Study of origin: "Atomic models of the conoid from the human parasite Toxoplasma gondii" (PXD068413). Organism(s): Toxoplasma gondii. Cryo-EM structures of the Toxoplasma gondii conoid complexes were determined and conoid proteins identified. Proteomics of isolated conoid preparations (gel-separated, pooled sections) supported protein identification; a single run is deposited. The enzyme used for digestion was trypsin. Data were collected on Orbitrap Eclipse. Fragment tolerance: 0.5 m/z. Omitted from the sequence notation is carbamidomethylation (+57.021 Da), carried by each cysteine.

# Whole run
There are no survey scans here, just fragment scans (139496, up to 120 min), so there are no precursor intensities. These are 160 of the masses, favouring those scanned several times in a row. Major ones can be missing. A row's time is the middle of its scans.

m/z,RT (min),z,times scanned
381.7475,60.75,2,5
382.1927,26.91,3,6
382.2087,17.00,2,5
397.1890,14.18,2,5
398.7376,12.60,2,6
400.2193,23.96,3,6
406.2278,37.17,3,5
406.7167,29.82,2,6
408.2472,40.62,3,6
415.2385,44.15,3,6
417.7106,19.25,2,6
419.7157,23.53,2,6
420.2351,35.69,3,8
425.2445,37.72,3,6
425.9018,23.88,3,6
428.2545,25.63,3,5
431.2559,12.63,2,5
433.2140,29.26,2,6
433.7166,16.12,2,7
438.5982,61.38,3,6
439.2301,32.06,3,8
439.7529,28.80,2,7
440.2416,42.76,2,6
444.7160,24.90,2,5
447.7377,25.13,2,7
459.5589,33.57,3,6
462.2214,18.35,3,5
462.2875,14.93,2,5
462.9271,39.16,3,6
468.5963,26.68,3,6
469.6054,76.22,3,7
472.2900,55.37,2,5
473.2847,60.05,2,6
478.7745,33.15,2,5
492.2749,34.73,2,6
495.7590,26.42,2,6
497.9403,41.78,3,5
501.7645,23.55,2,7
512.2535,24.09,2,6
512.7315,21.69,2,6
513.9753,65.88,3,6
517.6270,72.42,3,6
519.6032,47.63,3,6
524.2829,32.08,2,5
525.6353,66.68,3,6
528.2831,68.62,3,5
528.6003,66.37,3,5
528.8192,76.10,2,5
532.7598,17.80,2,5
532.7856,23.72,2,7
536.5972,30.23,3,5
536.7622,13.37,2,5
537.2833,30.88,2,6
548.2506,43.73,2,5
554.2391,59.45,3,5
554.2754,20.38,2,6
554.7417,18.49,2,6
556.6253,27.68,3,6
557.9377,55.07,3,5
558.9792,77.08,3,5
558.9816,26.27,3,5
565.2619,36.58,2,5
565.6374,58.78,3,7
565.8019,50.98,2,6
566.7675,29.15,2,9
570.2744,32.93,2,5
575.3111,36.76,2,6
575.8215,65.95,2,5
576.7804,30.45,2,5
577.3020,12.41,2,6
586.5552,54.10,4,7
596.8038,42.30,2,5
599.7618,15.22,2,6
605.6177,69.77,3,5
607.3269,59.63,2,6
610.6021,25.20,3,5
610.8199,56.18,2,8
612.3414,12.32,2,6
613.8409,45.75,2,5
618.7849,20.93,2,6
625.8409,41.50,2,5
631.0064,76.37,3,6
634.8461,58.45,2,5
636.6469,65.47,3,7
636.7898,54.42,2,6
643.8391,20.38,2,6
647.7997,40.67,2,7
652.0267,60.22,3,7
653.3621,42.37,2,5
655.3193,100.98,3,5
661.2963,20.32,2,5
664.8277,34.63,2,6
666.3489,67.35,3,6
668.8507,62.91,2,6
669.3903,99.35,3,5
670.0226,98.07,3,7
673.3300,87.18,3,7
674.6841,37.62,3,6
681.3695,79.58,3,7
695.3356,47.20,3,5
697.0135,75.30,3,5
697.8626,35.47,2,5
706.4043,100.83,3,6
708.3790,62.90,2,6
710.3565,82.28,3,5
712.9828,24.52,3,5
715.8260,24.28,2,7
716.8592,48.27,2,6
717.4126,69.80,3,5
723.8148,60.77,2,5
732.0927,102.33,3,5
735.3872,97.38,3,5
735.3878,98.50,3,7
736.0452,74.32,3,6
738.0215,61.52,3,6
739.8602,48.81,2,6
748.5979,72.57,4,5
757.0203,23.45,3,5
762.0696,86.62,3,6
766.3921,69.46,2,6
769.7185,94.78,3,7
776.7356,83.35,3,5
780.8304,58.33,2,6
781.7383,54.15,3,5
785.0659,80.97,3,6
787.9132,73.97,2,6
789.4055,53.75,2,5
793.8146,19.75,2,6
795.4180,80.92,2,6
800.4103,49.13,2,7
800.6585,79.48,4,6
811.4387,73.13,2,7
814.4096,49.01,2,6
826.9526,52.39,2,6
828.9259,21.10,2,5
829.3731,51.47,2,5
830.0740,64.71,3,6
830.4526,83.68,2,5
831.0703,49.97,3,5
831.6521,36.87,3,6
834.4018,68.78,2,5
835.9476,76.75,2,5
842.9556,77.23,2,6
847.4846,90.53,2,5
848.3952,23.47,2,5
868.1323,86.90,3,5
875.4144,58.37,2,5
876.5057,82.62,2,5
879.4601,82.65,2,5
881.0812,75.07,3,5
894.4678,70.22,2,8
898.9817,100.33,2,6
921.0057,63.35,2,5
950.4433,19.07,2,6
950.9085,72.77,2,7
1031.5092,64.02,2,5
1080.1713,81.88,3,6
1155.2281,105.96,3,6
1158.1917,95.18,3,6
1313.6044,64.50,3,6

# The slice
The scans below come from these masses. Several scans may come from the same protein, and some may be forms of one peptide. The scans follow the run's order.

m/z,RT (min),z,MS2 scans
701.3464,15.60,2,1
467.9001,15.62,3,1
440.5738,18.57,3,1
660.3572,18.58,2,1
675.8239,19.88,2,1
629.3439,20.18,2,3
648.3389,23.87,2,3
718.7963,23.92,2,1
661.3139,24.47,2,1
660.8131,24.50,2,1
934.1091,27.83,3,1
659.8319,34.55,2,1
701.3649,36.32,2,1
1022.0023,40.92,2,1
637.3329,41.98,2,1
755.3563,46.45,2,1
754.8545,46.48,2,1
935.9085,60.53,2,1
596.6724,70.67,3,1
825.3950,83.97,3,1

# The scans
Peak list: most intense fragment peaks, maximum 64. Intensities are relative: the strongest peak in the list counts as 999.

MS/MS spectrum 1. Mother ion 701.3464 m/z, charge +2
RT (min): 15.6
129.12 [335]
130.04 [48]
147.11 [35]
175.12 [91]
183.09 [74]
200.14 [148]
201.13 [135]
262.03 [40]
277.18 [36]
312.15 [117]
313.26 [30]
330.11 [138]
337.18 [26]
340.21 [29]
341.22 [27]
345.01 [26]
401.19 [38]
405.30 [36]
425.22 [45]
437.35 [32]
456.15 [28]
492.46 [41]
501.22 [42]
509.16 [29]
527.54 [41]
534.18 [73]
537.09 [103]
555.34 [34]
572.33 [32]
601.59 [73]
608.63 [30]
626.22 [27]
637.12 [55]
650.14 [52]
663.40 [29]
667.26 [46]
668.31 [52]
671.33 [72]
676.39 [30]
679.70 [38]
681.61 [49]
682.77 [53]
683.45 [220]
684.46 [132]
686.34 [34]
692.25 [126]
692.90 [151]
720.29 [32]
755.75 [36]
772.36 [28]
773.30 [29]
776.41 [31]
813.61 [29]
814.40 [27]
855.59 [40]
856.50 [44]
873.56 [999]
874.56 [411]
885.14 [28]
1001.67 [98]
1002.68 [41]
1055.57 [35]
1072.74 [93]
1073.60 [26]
Ion assignments:
175.12 y(1)
183.09 b(2)-H2O
312.15 b(3)-H2O
330.11 b(3)
401.19 b(4)
405.30 y(3)
534.18 y(4)
537.09 y(9)++
626.22 b(6)
663.40 y(5)
692.25 precursor-H2O++
776.41 y(6)
855.59 y(7)-H2O
856.50 y(7)-NH3
873.56 y(7)
874.56 y(7) isotope
1001.67 y(8)
1002.68 y(8) isotope
1055.57 y(9)-NH3
1072.74 y(9)
1073.60 y(9) isotope
Likeliest peptide: EAEAKPLEETER
Estimated confidence: 0.99
Protein: Uncharacterized protein (TGME49_285140, S8F519)

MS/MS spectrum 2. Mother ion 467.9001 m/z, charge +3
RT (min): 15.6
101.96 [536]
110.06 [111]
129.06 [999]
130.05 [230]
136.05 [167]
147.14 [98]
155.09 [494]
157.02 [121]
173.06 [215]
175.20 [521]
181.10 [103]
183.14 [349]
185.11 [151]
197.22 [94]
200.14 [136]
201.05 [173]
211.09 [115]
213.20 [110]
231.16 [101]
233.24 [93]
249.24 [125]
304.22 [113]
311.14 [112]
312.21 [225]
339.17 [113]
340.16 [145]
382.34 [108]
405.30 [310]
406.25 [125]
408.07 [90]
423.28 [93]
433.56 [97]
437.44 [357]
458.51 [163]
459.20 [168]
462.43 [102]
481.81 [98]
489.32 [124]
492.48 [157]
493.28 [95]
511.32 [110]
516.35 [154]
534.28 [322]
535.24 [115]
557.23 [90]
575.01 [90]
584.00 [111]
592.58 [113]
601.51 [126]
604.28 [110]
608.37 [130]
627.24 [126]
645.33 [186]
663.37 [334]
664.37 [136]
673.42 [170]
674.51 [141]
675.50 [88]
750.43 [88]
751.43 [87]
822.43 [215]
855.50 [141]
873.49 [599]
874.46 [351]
The same neutral mass as scan 1, in a different charge state and at about the same time. Recurring here: that scan's y(1), y(3), y(4), y(5) and y(7).
Ion assignments:
175.20 y(1)
183.14 b(2)-H2O
201.05 b(2)
304.22 y(2)
312.21 b(3)-H2O
405.30 y(3)
437.44 y(7)++
511.32 b(5)-H2O
516.35 y(4)-H2O
534.28 y(4)
535.24 y(4) isotope
601.51 y(10)++
608.37 b(6)-H2O
645.33 y(5)-H2O
663.37 y(5)
664.37 y(5) isotope
873.49 y(7)
874.46 y(7) isotope
Likeliest peptide: EAEAKPLEETER
Estimated confidence: 0.99
Protein: Uncharacterized protein (TGME49_285140, S8F519)

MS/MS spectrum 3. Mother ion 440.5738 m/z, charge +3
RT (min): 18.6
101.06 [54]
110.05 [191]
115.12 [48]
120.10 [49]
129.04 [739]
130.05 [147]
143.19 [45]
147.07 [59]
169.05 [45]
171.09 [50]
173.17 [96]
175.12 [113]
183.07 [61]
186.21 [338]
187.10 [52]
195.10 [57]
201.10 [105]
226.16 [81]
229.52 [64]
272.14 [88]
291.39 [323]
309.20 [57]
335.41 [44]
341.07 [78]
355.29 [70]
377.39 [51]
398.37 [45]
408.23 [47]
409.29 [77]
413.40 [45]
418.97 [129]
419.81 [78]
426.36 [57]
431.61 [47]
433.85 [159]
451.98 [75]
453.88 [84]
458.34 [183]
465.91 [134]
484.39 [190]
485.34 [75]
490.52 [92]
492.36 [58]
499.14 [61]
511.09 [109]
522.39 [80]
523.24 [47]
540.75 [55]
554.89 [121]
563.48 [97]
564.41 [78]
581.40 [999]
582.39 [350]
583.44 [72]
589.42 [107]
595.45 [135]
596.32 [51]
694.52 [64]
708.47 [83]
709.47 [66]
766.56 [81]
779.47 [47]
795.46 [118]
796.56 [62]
Ion assignments:
110.05 immonium H
173.17 a(2)
175.12 y(1)
183.07 b(2)-H2O
201.10 b(2)
272.14 a(3)
398.37 y(7)++
458.34 y(4)
511.09 y(9)++
595.45 y(5)
596.32 y(5) isotope
694.52 y(6)
795.46 y(7)
796.56 y(7) isotope
Likeliest peptide: EAVPQTVHPVSR
Estimated confidence: 0.99
Protein: Uncharacterized protein (TGME49_285140, S8F519)

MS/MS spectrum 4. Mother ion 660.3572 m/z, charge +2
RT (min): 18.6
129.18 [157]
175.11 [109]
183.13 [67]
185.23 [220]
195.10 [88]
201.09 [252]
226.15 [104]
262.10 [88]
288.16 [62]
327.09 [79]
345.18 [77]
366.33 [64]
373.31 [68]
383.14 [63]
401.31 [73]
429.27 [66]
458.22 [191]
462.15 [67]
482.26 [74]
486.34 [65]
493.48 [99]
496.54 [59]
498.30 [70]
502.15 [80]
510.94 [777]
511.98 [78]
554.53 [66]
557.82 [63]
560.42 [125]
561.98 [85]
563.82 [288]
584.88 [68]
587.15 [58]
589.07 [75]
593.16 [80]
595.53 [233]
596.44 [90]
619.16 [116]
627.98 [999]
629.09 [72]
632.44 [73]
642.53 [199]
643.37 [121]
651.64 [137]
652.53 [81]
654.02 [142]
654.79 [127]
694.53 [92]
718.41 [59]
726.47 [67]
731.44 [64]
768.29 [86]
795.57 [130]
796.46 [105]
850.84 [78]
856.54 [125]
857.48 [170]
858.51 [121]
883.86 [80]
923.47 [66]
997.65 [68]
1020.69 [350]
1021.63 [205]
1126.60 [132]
Same neutral mass as scan 3, in a different charge state and at about the same time. Shared peaks include scan 3's b(2), y(1), y(4), y(5), y(6), y(7) and y(9)++.
Ion assignments:
175.11 y(1)
183.13 b(2)-H2O
201.09 b(2)
262.10 y(2)
458.22 y(4)
510.94 y(9)++
560.42 y(10)++
595.53 y(5)
596.44 y(5) isotope
651.64 precursor-H2O++
694.53 y(6)
795.57 y(7)
923.47 y(8)
1020.69 y(9)
1021.63 y(9) isotope
Likeliest peptide: EAVPQTVHPVSR
Estimated confidence: 0.99
Protein: Uncharacterized protein (TGME49_285140, S8F519)

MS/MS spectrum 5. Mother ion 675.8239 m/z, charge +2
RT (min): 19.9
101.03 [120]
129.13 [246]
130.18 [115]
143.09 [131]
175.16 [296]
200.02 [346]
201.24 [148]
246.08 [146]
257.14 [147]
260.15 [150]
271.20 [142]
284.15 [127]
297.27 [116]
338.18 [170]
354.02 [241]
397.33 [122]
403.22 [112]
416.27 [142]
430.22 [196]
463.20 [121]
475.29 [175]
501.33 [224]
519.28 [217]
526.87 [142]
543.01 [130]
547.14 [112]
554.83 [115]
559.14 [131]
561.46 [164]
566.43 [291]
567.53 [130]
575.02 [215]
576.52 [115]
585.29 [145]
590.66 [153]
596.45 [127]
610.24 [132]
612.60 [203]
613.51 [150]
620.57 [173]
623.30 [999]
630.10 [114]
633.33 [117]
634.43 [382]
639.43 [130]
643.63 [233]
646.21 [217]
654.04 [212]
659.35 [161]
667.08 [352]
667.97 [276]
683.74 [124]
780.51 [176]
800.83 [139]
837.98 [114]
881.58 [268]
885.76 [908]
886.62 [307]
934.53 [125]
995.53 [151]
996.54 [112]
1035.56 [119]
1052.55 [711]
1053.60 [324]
Ion assignments:
129.13 b(2)
175.16 y(1)
200.02 b(3)
246.08 y(2)
271.20 a(4)
338.18 b(5)-H2O
501.33 y(5)-H2O
519.28 y(5)
526.87 y(10)++
576.52 y(11)++
633.33 y(6)
667.08 precursor-H2O++
780.51 y(7)
881.58 y(8)
995.53 y(9)
996.54 y(9) isotope
1052.55 y(10)
1053.60 y(10) isotope
Likeliest peptide: AGAVGNTFNSGEAR
Estimated confidence: 0.99
Protein: Uncharacterized protein (TGME49_285140, S8F519)

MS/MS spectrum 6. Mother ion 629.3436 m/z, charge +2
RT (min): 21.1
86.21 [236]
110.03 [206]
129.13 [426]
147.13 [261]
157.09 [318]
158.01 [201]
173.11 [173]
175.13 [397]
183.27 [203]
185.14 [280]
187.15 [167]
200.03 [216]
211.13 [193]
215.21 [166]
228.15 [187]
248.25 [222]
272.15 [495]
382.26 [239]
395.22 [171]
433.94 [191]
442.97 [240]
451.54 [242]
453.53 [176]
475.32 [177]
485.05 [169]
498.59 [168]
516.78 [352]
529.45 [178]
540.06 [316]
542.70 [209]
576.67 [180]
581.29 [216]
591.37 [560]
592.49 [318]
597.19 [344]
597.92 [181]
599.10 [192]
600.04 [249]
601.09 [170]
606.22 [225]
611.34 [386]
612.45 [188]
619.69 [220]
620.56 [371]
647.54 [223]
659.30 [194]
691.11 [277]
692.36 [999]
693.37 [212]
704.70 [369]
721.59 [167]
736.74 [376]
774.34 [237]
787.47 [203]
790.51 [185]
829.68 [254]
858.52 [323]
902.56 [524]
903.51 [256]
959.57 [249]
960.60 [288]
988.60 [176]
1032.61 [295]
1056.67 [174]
Ion assignments:
129.13 y(1)-H2O
147.13 y(1)
157.09 a(2)
185.14 b(2)
248.25 y(2)
591.37 y(7)
620.56 precursor-H2O++
692.36 y(8)
693.37 y(8) isotope
787.47 y(9)-H2O
902.56 y(10)
903.51 y(10) isotope
959.57 y(11)
Likeliest peptide: LANGPLTGGSAATK
Estimated confidence: 0.99
Protein: Uncharacterized protein (TGME49_285140, S8F519)

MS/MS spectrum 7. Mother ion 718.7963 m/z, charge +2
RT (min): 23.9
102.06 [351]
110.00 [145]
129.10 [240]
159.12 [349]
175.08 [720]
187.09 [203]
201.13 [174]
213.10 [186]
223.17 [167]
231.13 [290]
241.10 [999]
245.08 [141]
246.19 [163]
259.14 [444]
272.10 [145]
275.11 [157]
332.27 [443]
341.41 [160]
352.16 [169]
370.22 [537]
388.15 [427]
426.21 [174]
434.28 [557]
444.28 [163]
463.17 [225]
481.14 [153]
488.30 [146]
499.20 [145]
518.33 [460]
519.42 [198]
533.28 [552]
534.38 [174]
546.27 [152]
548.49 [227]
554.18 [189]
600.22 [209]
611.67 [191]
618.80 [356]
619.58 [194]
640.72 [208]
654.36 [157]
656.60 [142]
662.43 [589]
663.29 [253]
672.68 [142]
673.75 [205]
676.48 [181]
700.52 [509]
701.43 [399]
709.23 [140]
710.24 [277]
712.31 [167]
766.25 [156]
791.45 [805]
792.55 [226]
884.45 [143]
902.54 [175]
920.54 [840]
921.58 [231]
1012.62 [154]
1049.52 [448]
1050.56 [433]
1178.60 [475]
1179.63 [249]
Ion assignments:
102.06 a(1)
175.08 y(1)
231.13 a(2)
241.10 b(2)-H2O
259.14 b(2)
370.22 b(3)-H2O
388.15 b(3)
434.28 y(3)
499.20 b(4)-H2O
533.28 y(4)
534.38 y(4) isotope
654.36 y(10)++
662.43 y(5)
663.29 y(5) isotope
791.45 y(6)
792.55 y(6) isotope
920.54 y(7)
921.58 y(7) isotope
1049.52 y(8)
1178.60 y(9)
1179.63 y(9) isotope
Likeliest peptide: EEEEEEEVCVR
Estimated confidence: 0.99
Protein: a variant or close relative of Uncharacterized protein (TGME49_285140, S8F519)

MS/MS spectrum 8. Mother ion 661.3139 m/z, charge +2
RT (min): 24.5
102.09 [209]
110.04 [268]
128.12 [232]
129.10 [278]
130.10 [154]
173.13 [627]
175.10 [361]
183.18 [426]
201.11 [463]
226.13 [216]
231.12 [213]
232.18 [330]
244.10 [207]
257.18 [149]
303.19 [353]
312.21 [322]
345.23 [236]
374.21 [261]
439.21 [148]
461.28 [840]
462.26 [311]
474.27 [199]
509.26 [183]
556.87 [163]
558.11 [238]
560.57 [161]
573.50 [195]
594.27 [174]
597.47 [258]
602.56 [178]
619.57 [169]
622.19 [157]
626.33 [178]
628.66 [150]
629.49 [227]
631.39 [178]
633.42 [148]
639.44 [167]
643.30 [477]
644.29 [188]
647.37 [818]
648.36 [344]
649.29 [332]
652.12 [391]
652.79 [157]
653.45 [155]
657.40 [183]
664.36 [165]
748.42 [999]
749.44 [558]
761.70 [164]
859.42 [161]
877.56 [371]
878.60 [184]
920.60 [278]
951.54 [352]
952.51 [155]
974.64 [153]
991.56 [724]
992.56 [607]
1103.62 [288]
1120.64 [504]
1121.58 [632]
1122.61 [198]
Ion assignments:
173.13 a(2)
175.10 y(1)
183.18 b(2)-H2O
201.11 b(2)
232.18 y(2)
303.19 y(3)
312.21 b(3)-H2O
374.21 y(4)
439.21 y(8)++
461.28 y(5)
462.26 y(5) isotope
647.37 y(6)
648.36 y(6) isotope
652.12 precursor-H2O++
657.40 b(6)-NH3
748.42 y(7)
749.44 y(7) isotope
859.42 y(8)-H2O
877.56 y(8)
878.60 y(8) isotope
991.56 y(9)
1120.64 y(10)
Likeliest peptide: VTENETWSAAGR picked at isotope +1
Estimated confidence: 0.99
Protein: Uncharacterized protein (TGME49_285140, S8F519)

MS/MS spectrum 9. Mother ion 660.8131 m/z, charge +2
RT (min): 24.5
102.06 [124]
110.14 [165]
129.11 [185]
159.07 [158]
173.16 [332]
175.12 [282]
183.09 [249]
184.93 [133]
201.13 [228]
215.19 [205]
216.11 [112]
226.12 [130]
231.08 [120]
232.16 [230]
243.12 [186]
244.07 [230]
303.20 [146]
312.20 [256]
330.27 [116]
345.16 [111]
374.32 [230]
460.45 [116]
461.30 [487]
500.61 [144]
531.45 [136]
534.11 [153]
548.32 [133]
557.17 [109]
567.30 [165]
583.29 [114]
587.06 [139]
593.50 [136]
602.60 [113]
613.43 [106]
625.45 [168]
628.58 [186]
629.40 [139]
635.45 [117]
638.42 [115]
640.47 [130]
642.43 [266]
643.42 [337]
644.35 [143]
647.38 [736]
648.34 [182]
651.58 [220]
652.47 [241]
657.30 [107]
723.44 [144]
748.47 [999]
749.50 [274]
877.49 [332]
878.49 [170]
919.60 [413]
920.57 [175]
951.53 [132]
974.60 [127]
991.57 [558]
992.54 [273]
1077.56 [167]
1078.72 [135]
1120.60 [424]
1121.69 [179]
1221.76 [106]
Ion assignments:
159.07 immonium W
173.16 a(2)
175.12 y(1)
183.09 b(2)-H2O
201.13 b(2)
215.19 y(2)-NH3
232.16 y(2)
303.20 y(3)
312.20 b(3)-H2O
330.27 b(3)
374.32 y(4)
461.30 y(5)
647.38 y(6)
648.34 y(6) isotope
657.30 b(6)-NH3
748.47 y(7)
749.50 y(7) isotope
877.49 y(8)
878.49 y(8) isotope
991.57 y(9)
992.54 y(9) isotope
1120.60 y(10)
1121.69 y(10) isotope
1221.76 y(11)
Likeliest peptide: VTENETWSAAGR
Estimated confidence: 0.99
Protein: Uncharacterized protein (TGME49_285140, S8F519)

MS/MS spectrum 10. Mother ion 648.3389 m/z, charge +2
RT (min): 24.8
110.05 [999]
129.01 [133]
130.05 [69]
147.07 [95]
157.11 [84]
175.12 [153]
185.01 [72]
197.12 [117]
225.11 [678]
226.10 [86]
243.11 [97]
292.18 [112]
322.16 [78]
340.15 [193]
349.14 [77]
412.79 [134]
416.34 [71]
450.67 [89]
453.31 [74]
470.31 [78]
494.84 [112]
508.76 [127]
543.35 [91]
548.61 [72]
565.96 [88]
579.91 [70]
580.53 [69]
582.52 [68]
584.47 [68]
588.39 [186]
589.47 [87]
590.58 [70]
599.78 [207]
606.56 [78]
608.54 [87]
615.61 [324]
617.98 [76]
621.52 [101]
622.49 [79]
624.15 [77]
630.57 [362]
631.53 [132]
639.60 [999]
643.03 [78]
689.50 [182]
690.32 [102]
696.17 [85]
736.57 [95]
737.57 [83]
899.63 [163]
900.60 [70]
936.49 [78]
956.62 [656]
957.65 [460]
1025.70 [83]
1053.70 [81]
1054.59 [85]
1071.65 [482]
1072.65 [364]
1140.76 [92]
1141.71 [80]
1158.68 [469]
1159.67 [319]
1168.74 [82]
Ion assignments:
110.05 immonium H
157.11 y(1)-H2O
175.12 y(1)
197.12 a(2)
225.11 b(2)
322.16 b(3)-H2O
340.15 b(3)
453.31 b(4)
584.47 y(6)-NH3
639.60 precursor-H2O++
956.62 y(9)
957.65 y(9) isotope
1054.59 y(10)-NH3
1071.65 y(10)
1072.65 y(10) isotope
Likeliest peptide: SHDLLEAGAQVR
Estimated confidence: 0.90
Protein: Uncharacterized protein (TGME49_285140, S8F519)

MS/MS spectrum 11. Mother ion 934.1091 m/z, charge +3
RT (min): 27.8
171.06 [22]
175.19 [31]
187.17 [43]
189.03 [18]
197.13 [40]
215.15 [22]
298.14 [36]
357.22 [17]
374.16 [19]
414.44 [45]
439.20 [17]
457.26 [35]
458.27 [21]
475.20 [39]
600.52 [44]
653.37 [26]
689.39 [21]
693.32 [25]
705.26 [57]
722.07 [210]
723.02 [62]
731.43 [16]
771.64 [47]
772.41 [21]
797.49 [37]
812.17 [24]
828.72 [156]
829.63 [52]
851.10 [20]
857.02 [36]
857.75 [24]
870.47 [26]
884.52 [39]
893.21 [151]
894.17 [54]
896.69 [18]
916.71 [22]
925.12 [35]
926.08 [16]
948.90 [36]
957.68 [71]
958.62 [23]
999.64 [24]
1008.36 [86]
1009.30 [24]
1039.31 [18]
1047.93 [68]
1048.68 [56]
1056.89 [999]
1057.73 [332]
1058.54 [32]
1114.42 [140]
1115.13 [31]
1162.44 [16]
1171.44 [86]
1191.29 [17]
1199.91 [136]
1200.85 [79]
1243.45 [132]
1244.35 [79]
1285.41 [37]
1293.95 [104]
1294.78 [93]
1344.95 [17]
Ion assignments:
175.19 y(1)
187.17 a(2)
197.13 b(2)-H2O
215.15 b(2)
298.14 b(3)-H2O
600.52 y(12)++
689.39 b(7)
693.32 y(14)++
722.07 y(15)++
771.64 y(16)++
828.72 y(17)++
870.47 b(9)-NH3
893.21 y(18)++
957.68 y(19)++
1008.36 y(20)++
1056.89 y(21)++
1114.42 y(22)++
1171.44 y(23)++
1199.91 y(24)++ or y(12)
1243.45 y(25)++
1293.95 y(26)++
Likeliest peptide: LTTSGNDPTEENVGGEANTSAGQRPAAR
Estimated confidence: 0.99
Protein: Uncharacterized protein (TGME49_285140, S8F519)

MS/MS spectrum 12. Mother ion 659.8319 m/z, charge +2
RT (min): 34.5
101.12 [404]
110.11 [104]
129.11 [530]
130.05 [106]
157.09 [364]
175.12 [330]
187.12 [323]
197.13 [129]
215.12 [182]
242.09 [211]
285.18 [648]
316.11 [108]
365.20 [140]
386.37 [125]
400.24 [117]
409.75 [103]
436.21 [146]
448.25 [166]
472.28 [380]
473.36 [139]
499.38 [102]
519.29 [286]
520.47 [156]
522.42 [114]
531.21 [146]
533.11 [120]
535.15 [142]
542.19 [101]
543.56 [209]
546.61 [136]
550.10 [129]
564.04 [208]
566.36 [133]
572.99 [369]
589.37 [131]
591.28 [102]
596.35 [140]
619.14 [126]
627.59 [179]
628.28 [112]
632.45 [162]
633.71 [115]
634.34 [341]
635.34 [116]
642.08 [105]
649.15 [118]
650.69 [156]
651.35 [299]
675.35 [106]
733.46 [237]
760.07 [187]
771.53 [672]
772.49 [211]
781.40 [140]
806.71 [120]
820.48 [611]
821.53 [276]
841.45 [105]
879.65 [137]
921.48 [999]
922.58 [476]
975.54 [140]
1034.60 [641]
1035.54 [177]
Ion assignments:
129.11 a(2)
157.09 b(2)
175.12 y(1)
285.18 b(3)
448.25 y(4)
499.38 b(5)
519.29 y(5)
634.34 y(6)
635.34 y(6) isotope
733.46 y(7)
820.48 y(8)
821.53 y(8) isotope
921.48 y(9)
922.58 y(9) isotope
1034.60 y(10)
1035.54 y(10) isotope
Likeliest peptide: GVQLTSVDAASDR
Estimated confidence: 0.99
Protein: Uncharacterized protein (TGME49_285140, S8F519)

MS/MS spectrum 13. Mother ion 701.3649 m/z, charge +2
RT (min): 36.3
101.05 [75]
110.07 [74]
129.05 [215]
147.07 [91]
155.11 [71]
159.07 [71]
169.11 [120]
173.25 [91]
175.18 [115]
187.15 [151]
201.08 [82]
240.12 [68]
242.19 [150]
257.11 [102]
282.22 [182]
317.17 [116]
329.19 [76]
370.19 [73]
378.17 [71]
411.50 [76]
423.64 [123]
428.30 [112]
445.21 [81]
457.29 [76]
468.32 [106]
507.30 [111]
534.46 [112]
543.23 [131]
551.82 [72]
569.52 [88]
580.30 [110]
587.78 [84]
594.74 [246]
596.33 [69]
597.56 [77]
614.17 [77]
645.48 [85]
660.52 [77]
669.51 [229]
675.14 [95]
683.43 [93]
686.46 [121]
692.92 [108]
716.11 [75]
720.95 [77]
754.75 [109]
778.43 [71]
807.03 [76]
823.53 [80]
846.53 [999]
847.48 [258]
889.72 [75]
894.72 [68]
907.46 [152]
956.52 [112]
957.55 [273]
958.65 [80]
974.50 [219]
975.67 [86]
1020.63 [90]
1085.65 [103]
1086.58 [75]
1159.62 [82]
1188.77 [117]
Ion assignments:
129.05 y(1)-H2O
147.07 y(1)
159.07 a(2)
169.11 b(2)-H2O
187.15 b(2)
282.22 b(3)-H2O
378.17 y(4)
428.30 b(4)
507.30 y(5)
551.82 y(10)++
846.53 y(8)
847.48 y(8) isotope
956.52 y(9)-H2O
974.50 y(9)
975.67 y(9) isotope
Likeliest peptide: VSLQQPEIEGSSK
Estimated confidence: 0.99
Protein: Uncharacterized protein (TGME49_285140, S8F519)

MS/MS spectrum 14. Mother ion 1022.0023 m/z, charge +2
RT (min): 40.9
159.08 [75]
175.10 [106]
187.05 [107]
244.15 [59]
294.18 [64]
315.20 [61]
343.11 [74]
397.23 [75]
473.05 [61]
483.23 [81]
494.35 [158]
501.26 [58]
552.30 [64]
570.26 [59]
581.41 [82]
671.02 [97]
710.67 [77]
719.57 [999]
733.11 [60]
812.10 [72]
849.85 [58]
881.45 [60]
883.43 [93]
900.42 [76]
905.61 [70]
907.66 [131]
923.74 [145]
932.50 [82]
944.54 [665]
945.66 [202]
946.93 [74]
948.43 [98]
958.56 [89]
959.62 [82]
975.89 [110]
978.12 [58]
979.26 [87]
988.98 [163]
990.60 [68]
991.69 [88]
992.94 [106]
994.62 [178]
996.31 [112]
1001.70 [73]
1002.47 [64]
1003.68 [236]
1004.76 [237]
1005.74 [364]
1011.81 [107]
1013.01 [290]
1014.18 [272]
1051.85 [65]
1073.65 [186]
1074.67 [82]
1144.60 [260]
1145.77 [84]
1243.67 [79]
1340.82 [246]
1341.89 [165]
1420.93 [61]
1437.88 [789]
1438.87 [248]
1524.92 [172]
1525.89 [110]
Ion assignments:
159.08 a(2)
175.10 y(1)
501.26 b(6)-H2O
671.02 y(12)++
710.67 y(13)-H2O++
719.57 y(13)++
881.45 b(10)-H2O
944.54 y(8)
945.66 y(8) isotope
1013.01 precursor-H2O++
1073.65 y(9)
1074.67 y(9) isotope
1144.60 y(10)
1145.77 y(10) isotope
1243.67 y(11)
1340.82 y(12)
1341.89 y(12) isotope
1420.93 y(13)-NH3
1437.88 y(13)
1438.87 y(13) isotope
1524.92 y(14)
1525.89 y(14) isotope
Likeliest peptide: SVSSSASPPVAEPSTQNIER
Estimated confidence: 0.99
Protein: Uncharacterized protein (TGME49_285140, S8F519)

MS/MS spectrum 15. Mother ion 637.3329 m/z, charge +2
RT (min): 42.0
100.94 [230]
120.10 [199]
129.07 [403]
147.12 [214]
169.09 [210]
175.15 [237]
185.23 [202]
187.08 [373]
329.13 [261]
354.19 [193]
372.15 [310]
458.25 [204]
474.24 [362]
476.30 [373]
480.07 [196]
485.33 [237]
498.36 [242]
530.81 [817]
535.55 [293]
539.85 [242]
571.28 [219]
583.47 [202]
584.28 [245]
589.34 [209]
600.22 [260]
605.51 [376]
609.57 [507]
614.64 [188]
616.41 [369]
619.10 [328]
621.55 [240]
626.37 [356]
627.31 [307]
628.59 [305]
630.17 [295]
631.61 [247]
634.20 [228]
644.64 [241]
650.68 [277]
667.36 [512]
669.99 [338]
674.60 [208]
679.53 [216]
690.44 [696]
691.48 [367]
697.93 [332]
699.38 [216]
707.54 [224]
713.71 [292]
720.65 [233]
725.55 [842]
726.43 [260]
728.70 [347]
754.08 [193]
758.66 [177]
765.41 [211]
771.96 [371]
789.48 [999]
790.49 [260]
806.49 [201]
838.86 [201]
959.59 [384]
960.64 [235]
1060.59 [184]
Ion assignments:
169.09 b(2)-H2O
175.15 y(1)
187.08 b(2)
354.19 b(4)-H2O
372.15 b(4)
458.25 y(4)-H2O
476.30 y(4)
485.33 b(5)
571.28 y(5)-H2O
584.28 b(6)
589.34 y(5)
628.59 precursor-H2O++
667.36 b(7)-H2O
690.44 y(6)
691.48 y(6) isotope
789.48 y(7)
790.49 y(7) isotope
959.59 y(9)
960.64 y(9) isotope
Likeliest peptide: ADQGIVTLGM[+15.9949]PR
Estimated confidence: 0.99
Protein: Uncharacterized protein (TGME49_285140, S8F519)

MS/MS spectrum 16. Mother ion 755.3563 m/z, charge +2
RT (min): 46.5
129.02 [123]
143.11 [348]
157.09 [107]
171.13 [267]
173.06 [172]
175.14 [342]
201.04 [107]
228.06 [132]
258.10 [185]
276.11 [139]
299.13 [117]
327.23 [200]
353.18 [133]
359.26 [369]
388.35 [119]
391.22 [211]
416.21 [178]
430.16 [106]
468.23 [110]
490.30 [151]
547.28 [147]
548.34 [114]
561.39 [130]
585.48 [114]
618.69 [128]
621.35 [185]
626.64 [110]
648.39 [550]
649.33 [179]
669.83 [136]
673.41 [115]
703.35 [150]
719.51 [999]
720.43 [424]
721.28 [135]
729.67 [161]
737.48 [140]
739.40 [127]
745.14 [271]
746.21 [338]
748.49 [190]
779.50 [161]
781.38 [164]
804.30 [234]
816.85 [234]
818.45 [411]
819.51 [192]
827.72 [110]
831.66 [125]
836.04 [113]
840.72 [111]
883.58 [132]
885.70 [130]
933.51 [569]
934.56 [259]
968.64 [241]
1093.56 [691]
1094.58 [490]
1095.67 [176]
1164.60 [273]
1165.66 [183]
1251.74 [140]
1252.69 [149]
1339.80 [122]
Ion assignments:
143.11 a(2)
157.09 y(1)-H2O
171.13 b(2)
175.14 y(1)
258.10 b(3)
327.23 b(4)-H2O
388.35 a(5)
391.22 y(3)
416.21 b(5)
490.30 y(4)
547.28 y(10)++
561.39 y(5)
648.39 y(6)
649.33 y(6) isotope
669.83 y(13)++
719.51 y(7)
720.43 y(7) isotope
746.21 precursor-H2O++
818.45 y(8)
819.51 y(8) isotope
933.51 y(9)
934.56 y(9) isotope
1093.56 y(10)
1094.58 y(10) isotope
1164.60 y(11)
1165.66 y(11) isotope
1251.74 y(12)
Likeliest peptide: GLSSACDVASAVSER picked at isotope +1
Estimated confidence: 0.99
Protein: Uncharacterized protein (TGME49_285140, S8F519)

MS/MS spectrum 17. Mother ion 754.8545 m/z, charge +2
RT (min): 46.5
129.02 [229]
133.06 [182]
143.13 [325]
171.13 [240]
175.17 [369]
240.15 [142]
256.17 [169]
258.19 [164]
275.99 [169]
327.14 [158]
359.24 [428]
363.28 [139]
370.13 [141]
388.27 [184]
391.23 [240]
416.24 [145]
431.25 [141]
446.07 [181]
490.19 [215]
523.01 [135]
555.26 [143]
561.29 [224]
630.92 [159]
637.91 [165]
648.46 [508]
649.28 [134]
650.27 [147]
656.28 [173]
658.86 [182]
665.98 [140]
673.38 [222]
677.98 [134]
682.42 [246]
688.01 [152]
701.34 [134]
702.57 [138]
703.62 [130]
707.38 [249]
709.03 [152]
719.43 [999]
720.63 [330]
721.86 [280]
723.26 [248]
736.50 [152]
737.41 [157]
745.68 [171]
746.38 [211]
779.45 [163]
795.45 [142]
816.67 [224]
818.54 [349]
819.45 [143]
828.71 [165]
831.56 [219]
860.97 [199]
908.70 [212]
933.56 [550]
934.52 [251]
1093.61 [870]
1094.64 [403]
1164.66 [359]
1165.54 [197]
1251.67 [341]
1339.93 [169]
Ion assignments:
143.13 a(2)
171.13 b(2)
175.17 y(1)
240.15 b(3)-H2O
258.19 b(3)
388.27 a(5)
391.23 y(3)
416.24 b(5)
490.19 y(4)
561.29 y(5)
648.46 y(6)
649.28 y(6) isotope
673.38 b(7)-H2O
719.43 y(7)
720.63 y(7) isotope
818.54 y(8)
819.45 y(8) isotope
933.56 y(9)
934.52 y(9) isotope
1093.61 y(10)
1094.64 y(10) isotope
1164.66 y(11)
1165.54 y(11) isotope
1251.67 y(12)
Likeliest peptide: GLSSACDVASAVSER
Estimated confidence: 0.99
Protein: Uncharacterized protein (TGME49_285140, S8F519)

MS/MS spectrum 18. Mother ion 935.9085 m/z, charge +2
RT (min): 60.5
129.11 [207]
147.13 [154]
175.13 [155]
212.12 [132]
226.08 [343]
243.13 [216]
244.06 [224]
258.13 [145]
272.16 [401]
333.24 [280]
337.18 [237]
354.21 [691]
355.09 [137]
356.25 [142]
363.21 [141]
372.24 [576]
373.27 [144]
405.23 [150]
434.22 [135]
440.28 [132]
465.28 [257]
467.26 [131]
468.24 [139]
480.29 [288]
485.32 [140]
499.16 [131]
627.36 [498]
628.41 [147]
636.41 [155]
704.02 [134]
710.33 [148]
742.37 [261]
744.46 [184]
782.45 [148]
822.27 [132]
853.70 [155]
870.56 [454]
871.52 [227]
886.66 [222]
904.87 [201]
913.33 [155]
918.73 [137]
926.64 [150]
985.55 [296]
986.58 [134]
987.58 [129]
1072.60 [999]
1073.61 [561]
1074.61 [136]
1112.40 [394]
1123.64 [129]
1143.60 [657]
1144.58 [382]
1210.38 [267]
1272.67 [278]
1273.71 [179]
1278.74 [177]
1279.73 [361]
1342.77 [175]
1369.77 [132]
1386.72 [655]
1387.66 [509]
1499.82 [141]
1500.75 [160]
Ion assignments:
129.11 y(1)-H2O
147.13 y(1)
244.06 b(2)
333.24 y(3)
354.21 b(3)-H2O
355.09 b(3)-H2O isotope
372.24 b(3)
373.27 b(3) isotope
467.26 b(4)-H2O
468.24 b(4)-NH3
480.29 y(4)
485.32 b(4)
627.36 y(5)
628.41 y(5) isotope
710.33 b(6)-H2O
742.37 y(6)
782.45 b(7)-NH3
870.56 y(8)
985.55 y(9)
986.58 y(9) isotope
1072.60 y(10)
1073.61 y(10) isotope
1143.60 y(11)
1144.58 y(11) isotope
1272.67 y(12)
1273.71 y(12) isotope
1386.72 y(13)
1387.66 y(13) isotope
1499.82 y(14)
1500.75 y(14) isotope
Likeliest peptide: ENQINEASDGADFFGEK
Estimated confidence: 0.99
Protein: Uncharacterized protein (TGME49_285140, S8F519)

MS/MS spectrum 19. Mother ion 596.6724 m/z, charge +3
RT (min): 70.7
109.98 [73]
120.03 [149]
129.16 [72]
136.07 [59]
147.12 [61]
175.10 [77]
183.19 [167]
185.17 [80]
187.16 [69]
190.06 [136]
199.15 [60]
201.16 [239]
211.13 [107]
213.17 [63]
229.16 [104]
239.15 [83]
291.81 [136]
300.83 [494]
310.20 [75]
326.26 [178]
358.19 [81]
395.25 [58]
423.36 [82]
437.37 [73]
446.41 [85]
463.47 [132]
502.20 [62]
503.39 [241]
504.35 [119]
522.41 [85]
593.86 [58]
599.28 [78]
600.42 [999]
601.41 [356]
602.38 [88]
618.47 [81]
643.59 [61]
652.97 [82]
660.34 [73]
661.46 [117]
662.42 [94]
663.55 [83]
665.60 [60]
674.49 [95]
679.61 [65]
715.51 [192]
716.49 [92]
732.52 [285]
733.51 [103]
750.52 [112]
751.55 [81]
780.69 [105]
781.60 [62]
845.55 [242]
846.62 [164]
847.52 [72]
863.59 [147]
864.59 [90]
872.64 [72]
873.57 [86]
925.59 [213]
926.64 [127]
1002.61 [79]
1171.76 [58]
Ion assignments:
175.10 y(1)
201.16 a(2)
211.13 b(2)-H2O
229.16 b(2)
300.83 y(6)++
358.19 y(7)++
423.36 b(4)-H2O or b(8)-H2O++
446.41 y(4)
463.47 y(9)++
503.39 y(5)
600.42 y(6)
601.41 y(6) isotope
643.59 b(12)++
661.46 b(6)-H2O
665.60 y(13)-H2O++
674.49 y(13)++
679.61 b(6)
715.51 y(7)
716.49 y(7) isotope
732.52 b(7)-H2O
733.51 b(7)-H2O isotope
750.52 b(7)
780.69 y(15)++
845.55 b(8)-H2O
846.62 b(8)-H2O isotope
863.59 b(8)
864.59 b(8) isotope
925.59 y(9)
926.64 y(9) isotope
Likeliest peptide: EVLVTHALPLDPGTGLR
Estimated confidence: 0.99
Protein: Uncharacterized protein (TGME49_285140, S8F519)

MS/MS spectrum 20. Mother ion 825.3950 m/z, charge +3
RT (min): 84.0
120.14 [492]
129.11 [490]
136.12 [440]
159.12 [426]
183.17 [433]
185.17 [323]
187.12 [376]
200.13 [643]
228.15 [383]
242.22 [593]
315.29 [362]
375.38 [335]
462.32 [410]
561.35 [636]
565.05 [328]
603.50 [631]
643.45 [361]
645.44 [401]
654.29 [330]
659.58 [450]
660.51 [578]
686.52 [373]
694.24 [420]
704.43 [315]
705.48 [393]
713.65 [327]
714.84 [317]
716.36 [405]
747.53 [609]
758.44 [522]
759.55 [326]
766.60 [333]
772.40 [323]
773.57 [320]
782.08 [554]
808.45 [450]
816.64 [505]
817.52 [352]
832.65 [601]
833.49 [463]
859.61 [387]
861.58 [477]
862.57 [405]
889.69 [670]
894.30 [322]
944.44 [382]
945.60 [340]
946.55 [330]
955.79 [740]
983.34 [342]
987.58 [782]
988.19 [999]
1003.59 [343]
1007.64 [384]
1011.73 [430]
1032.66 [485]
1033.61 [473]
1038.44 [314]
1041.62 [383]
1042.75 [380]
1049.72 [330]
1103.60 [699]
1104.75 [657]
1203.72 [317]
Ion assignments: none made
Likeliest peptide: unknown

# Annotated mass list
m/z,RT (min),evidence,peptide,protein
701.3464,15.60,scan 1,EAEAKPLEETER,Uncharacterized protein (S8F519)
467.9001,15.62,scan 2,EAEAKPLEETER,Uncharacterized protein (S8F519)
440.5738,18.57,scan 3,EAVPQTVHPVSR,Uncharacterized protein (S8F519)
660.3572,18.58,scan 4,EAVPQTVHPVSR,Uncharacterized protein (S8F519)
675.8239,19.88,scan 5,AGAVGNTFNSGEAR,Uncharacterized protein (S8F519)
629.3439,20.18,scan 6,LANGPLTGGSAATK,Uncharacterized protein (S8F519)
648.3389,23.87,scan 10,SHDLLEAGAQVR,Uncharacterized protein (S8F519)
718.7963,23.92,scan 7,EEEEEEEVCVR,a variant or close relative of Uncharacterized protein (S8F519)
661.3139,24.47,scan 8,VTENETWSAAGR picked at isotope +1,Uncharacterized protein (S8F519)
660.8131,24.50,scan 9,VTENETWSAAGR,Uncharacterized protein (S8F519)
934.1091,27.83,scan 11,LTTSGNDPTEENVGGEANTSAGQRPAAR,Uncharacterized protein (S8F519)
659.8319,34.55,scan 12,GVQLTSVDAASDR,Uncharacterized protein (S8F519)
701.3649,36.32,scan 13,VSLQQPEIEGSSK,Uncharacterized protein (S8F519)
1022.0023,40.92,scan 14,SVSSSASPPVAEPSTQNIER,Uncharacterized protein (S8F519)
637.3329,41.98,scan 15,ADQGIVTLGM[+15.9949]PR,Uncharacterized protein (S8F519)
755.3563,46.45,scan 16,GLSSACDVASAVSER picked at isotope +1,Uncharacterized protein (S8F519)
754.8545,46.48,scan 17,GLSSACDVASAVSER,Uncharacterized protein (S8F519)
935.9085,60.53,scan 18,ENQINEASDGADFFGEK,Uncharacterized protein (S8F519)
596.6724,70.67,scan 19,EVLVTHALPLDPGTGLR,Uncharacterized protein (S8F519)
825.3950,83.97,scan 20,no label,-

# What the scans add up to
- Scans 1, 2, 3, 4, 5, 6, 7, 8, 9, 10, 11, 12, 13, 14, 15, 16, 17, 18 and 19: 15 peptides of Uncharacterized protein (TGME49_285140, S8F519) or of its close relatives.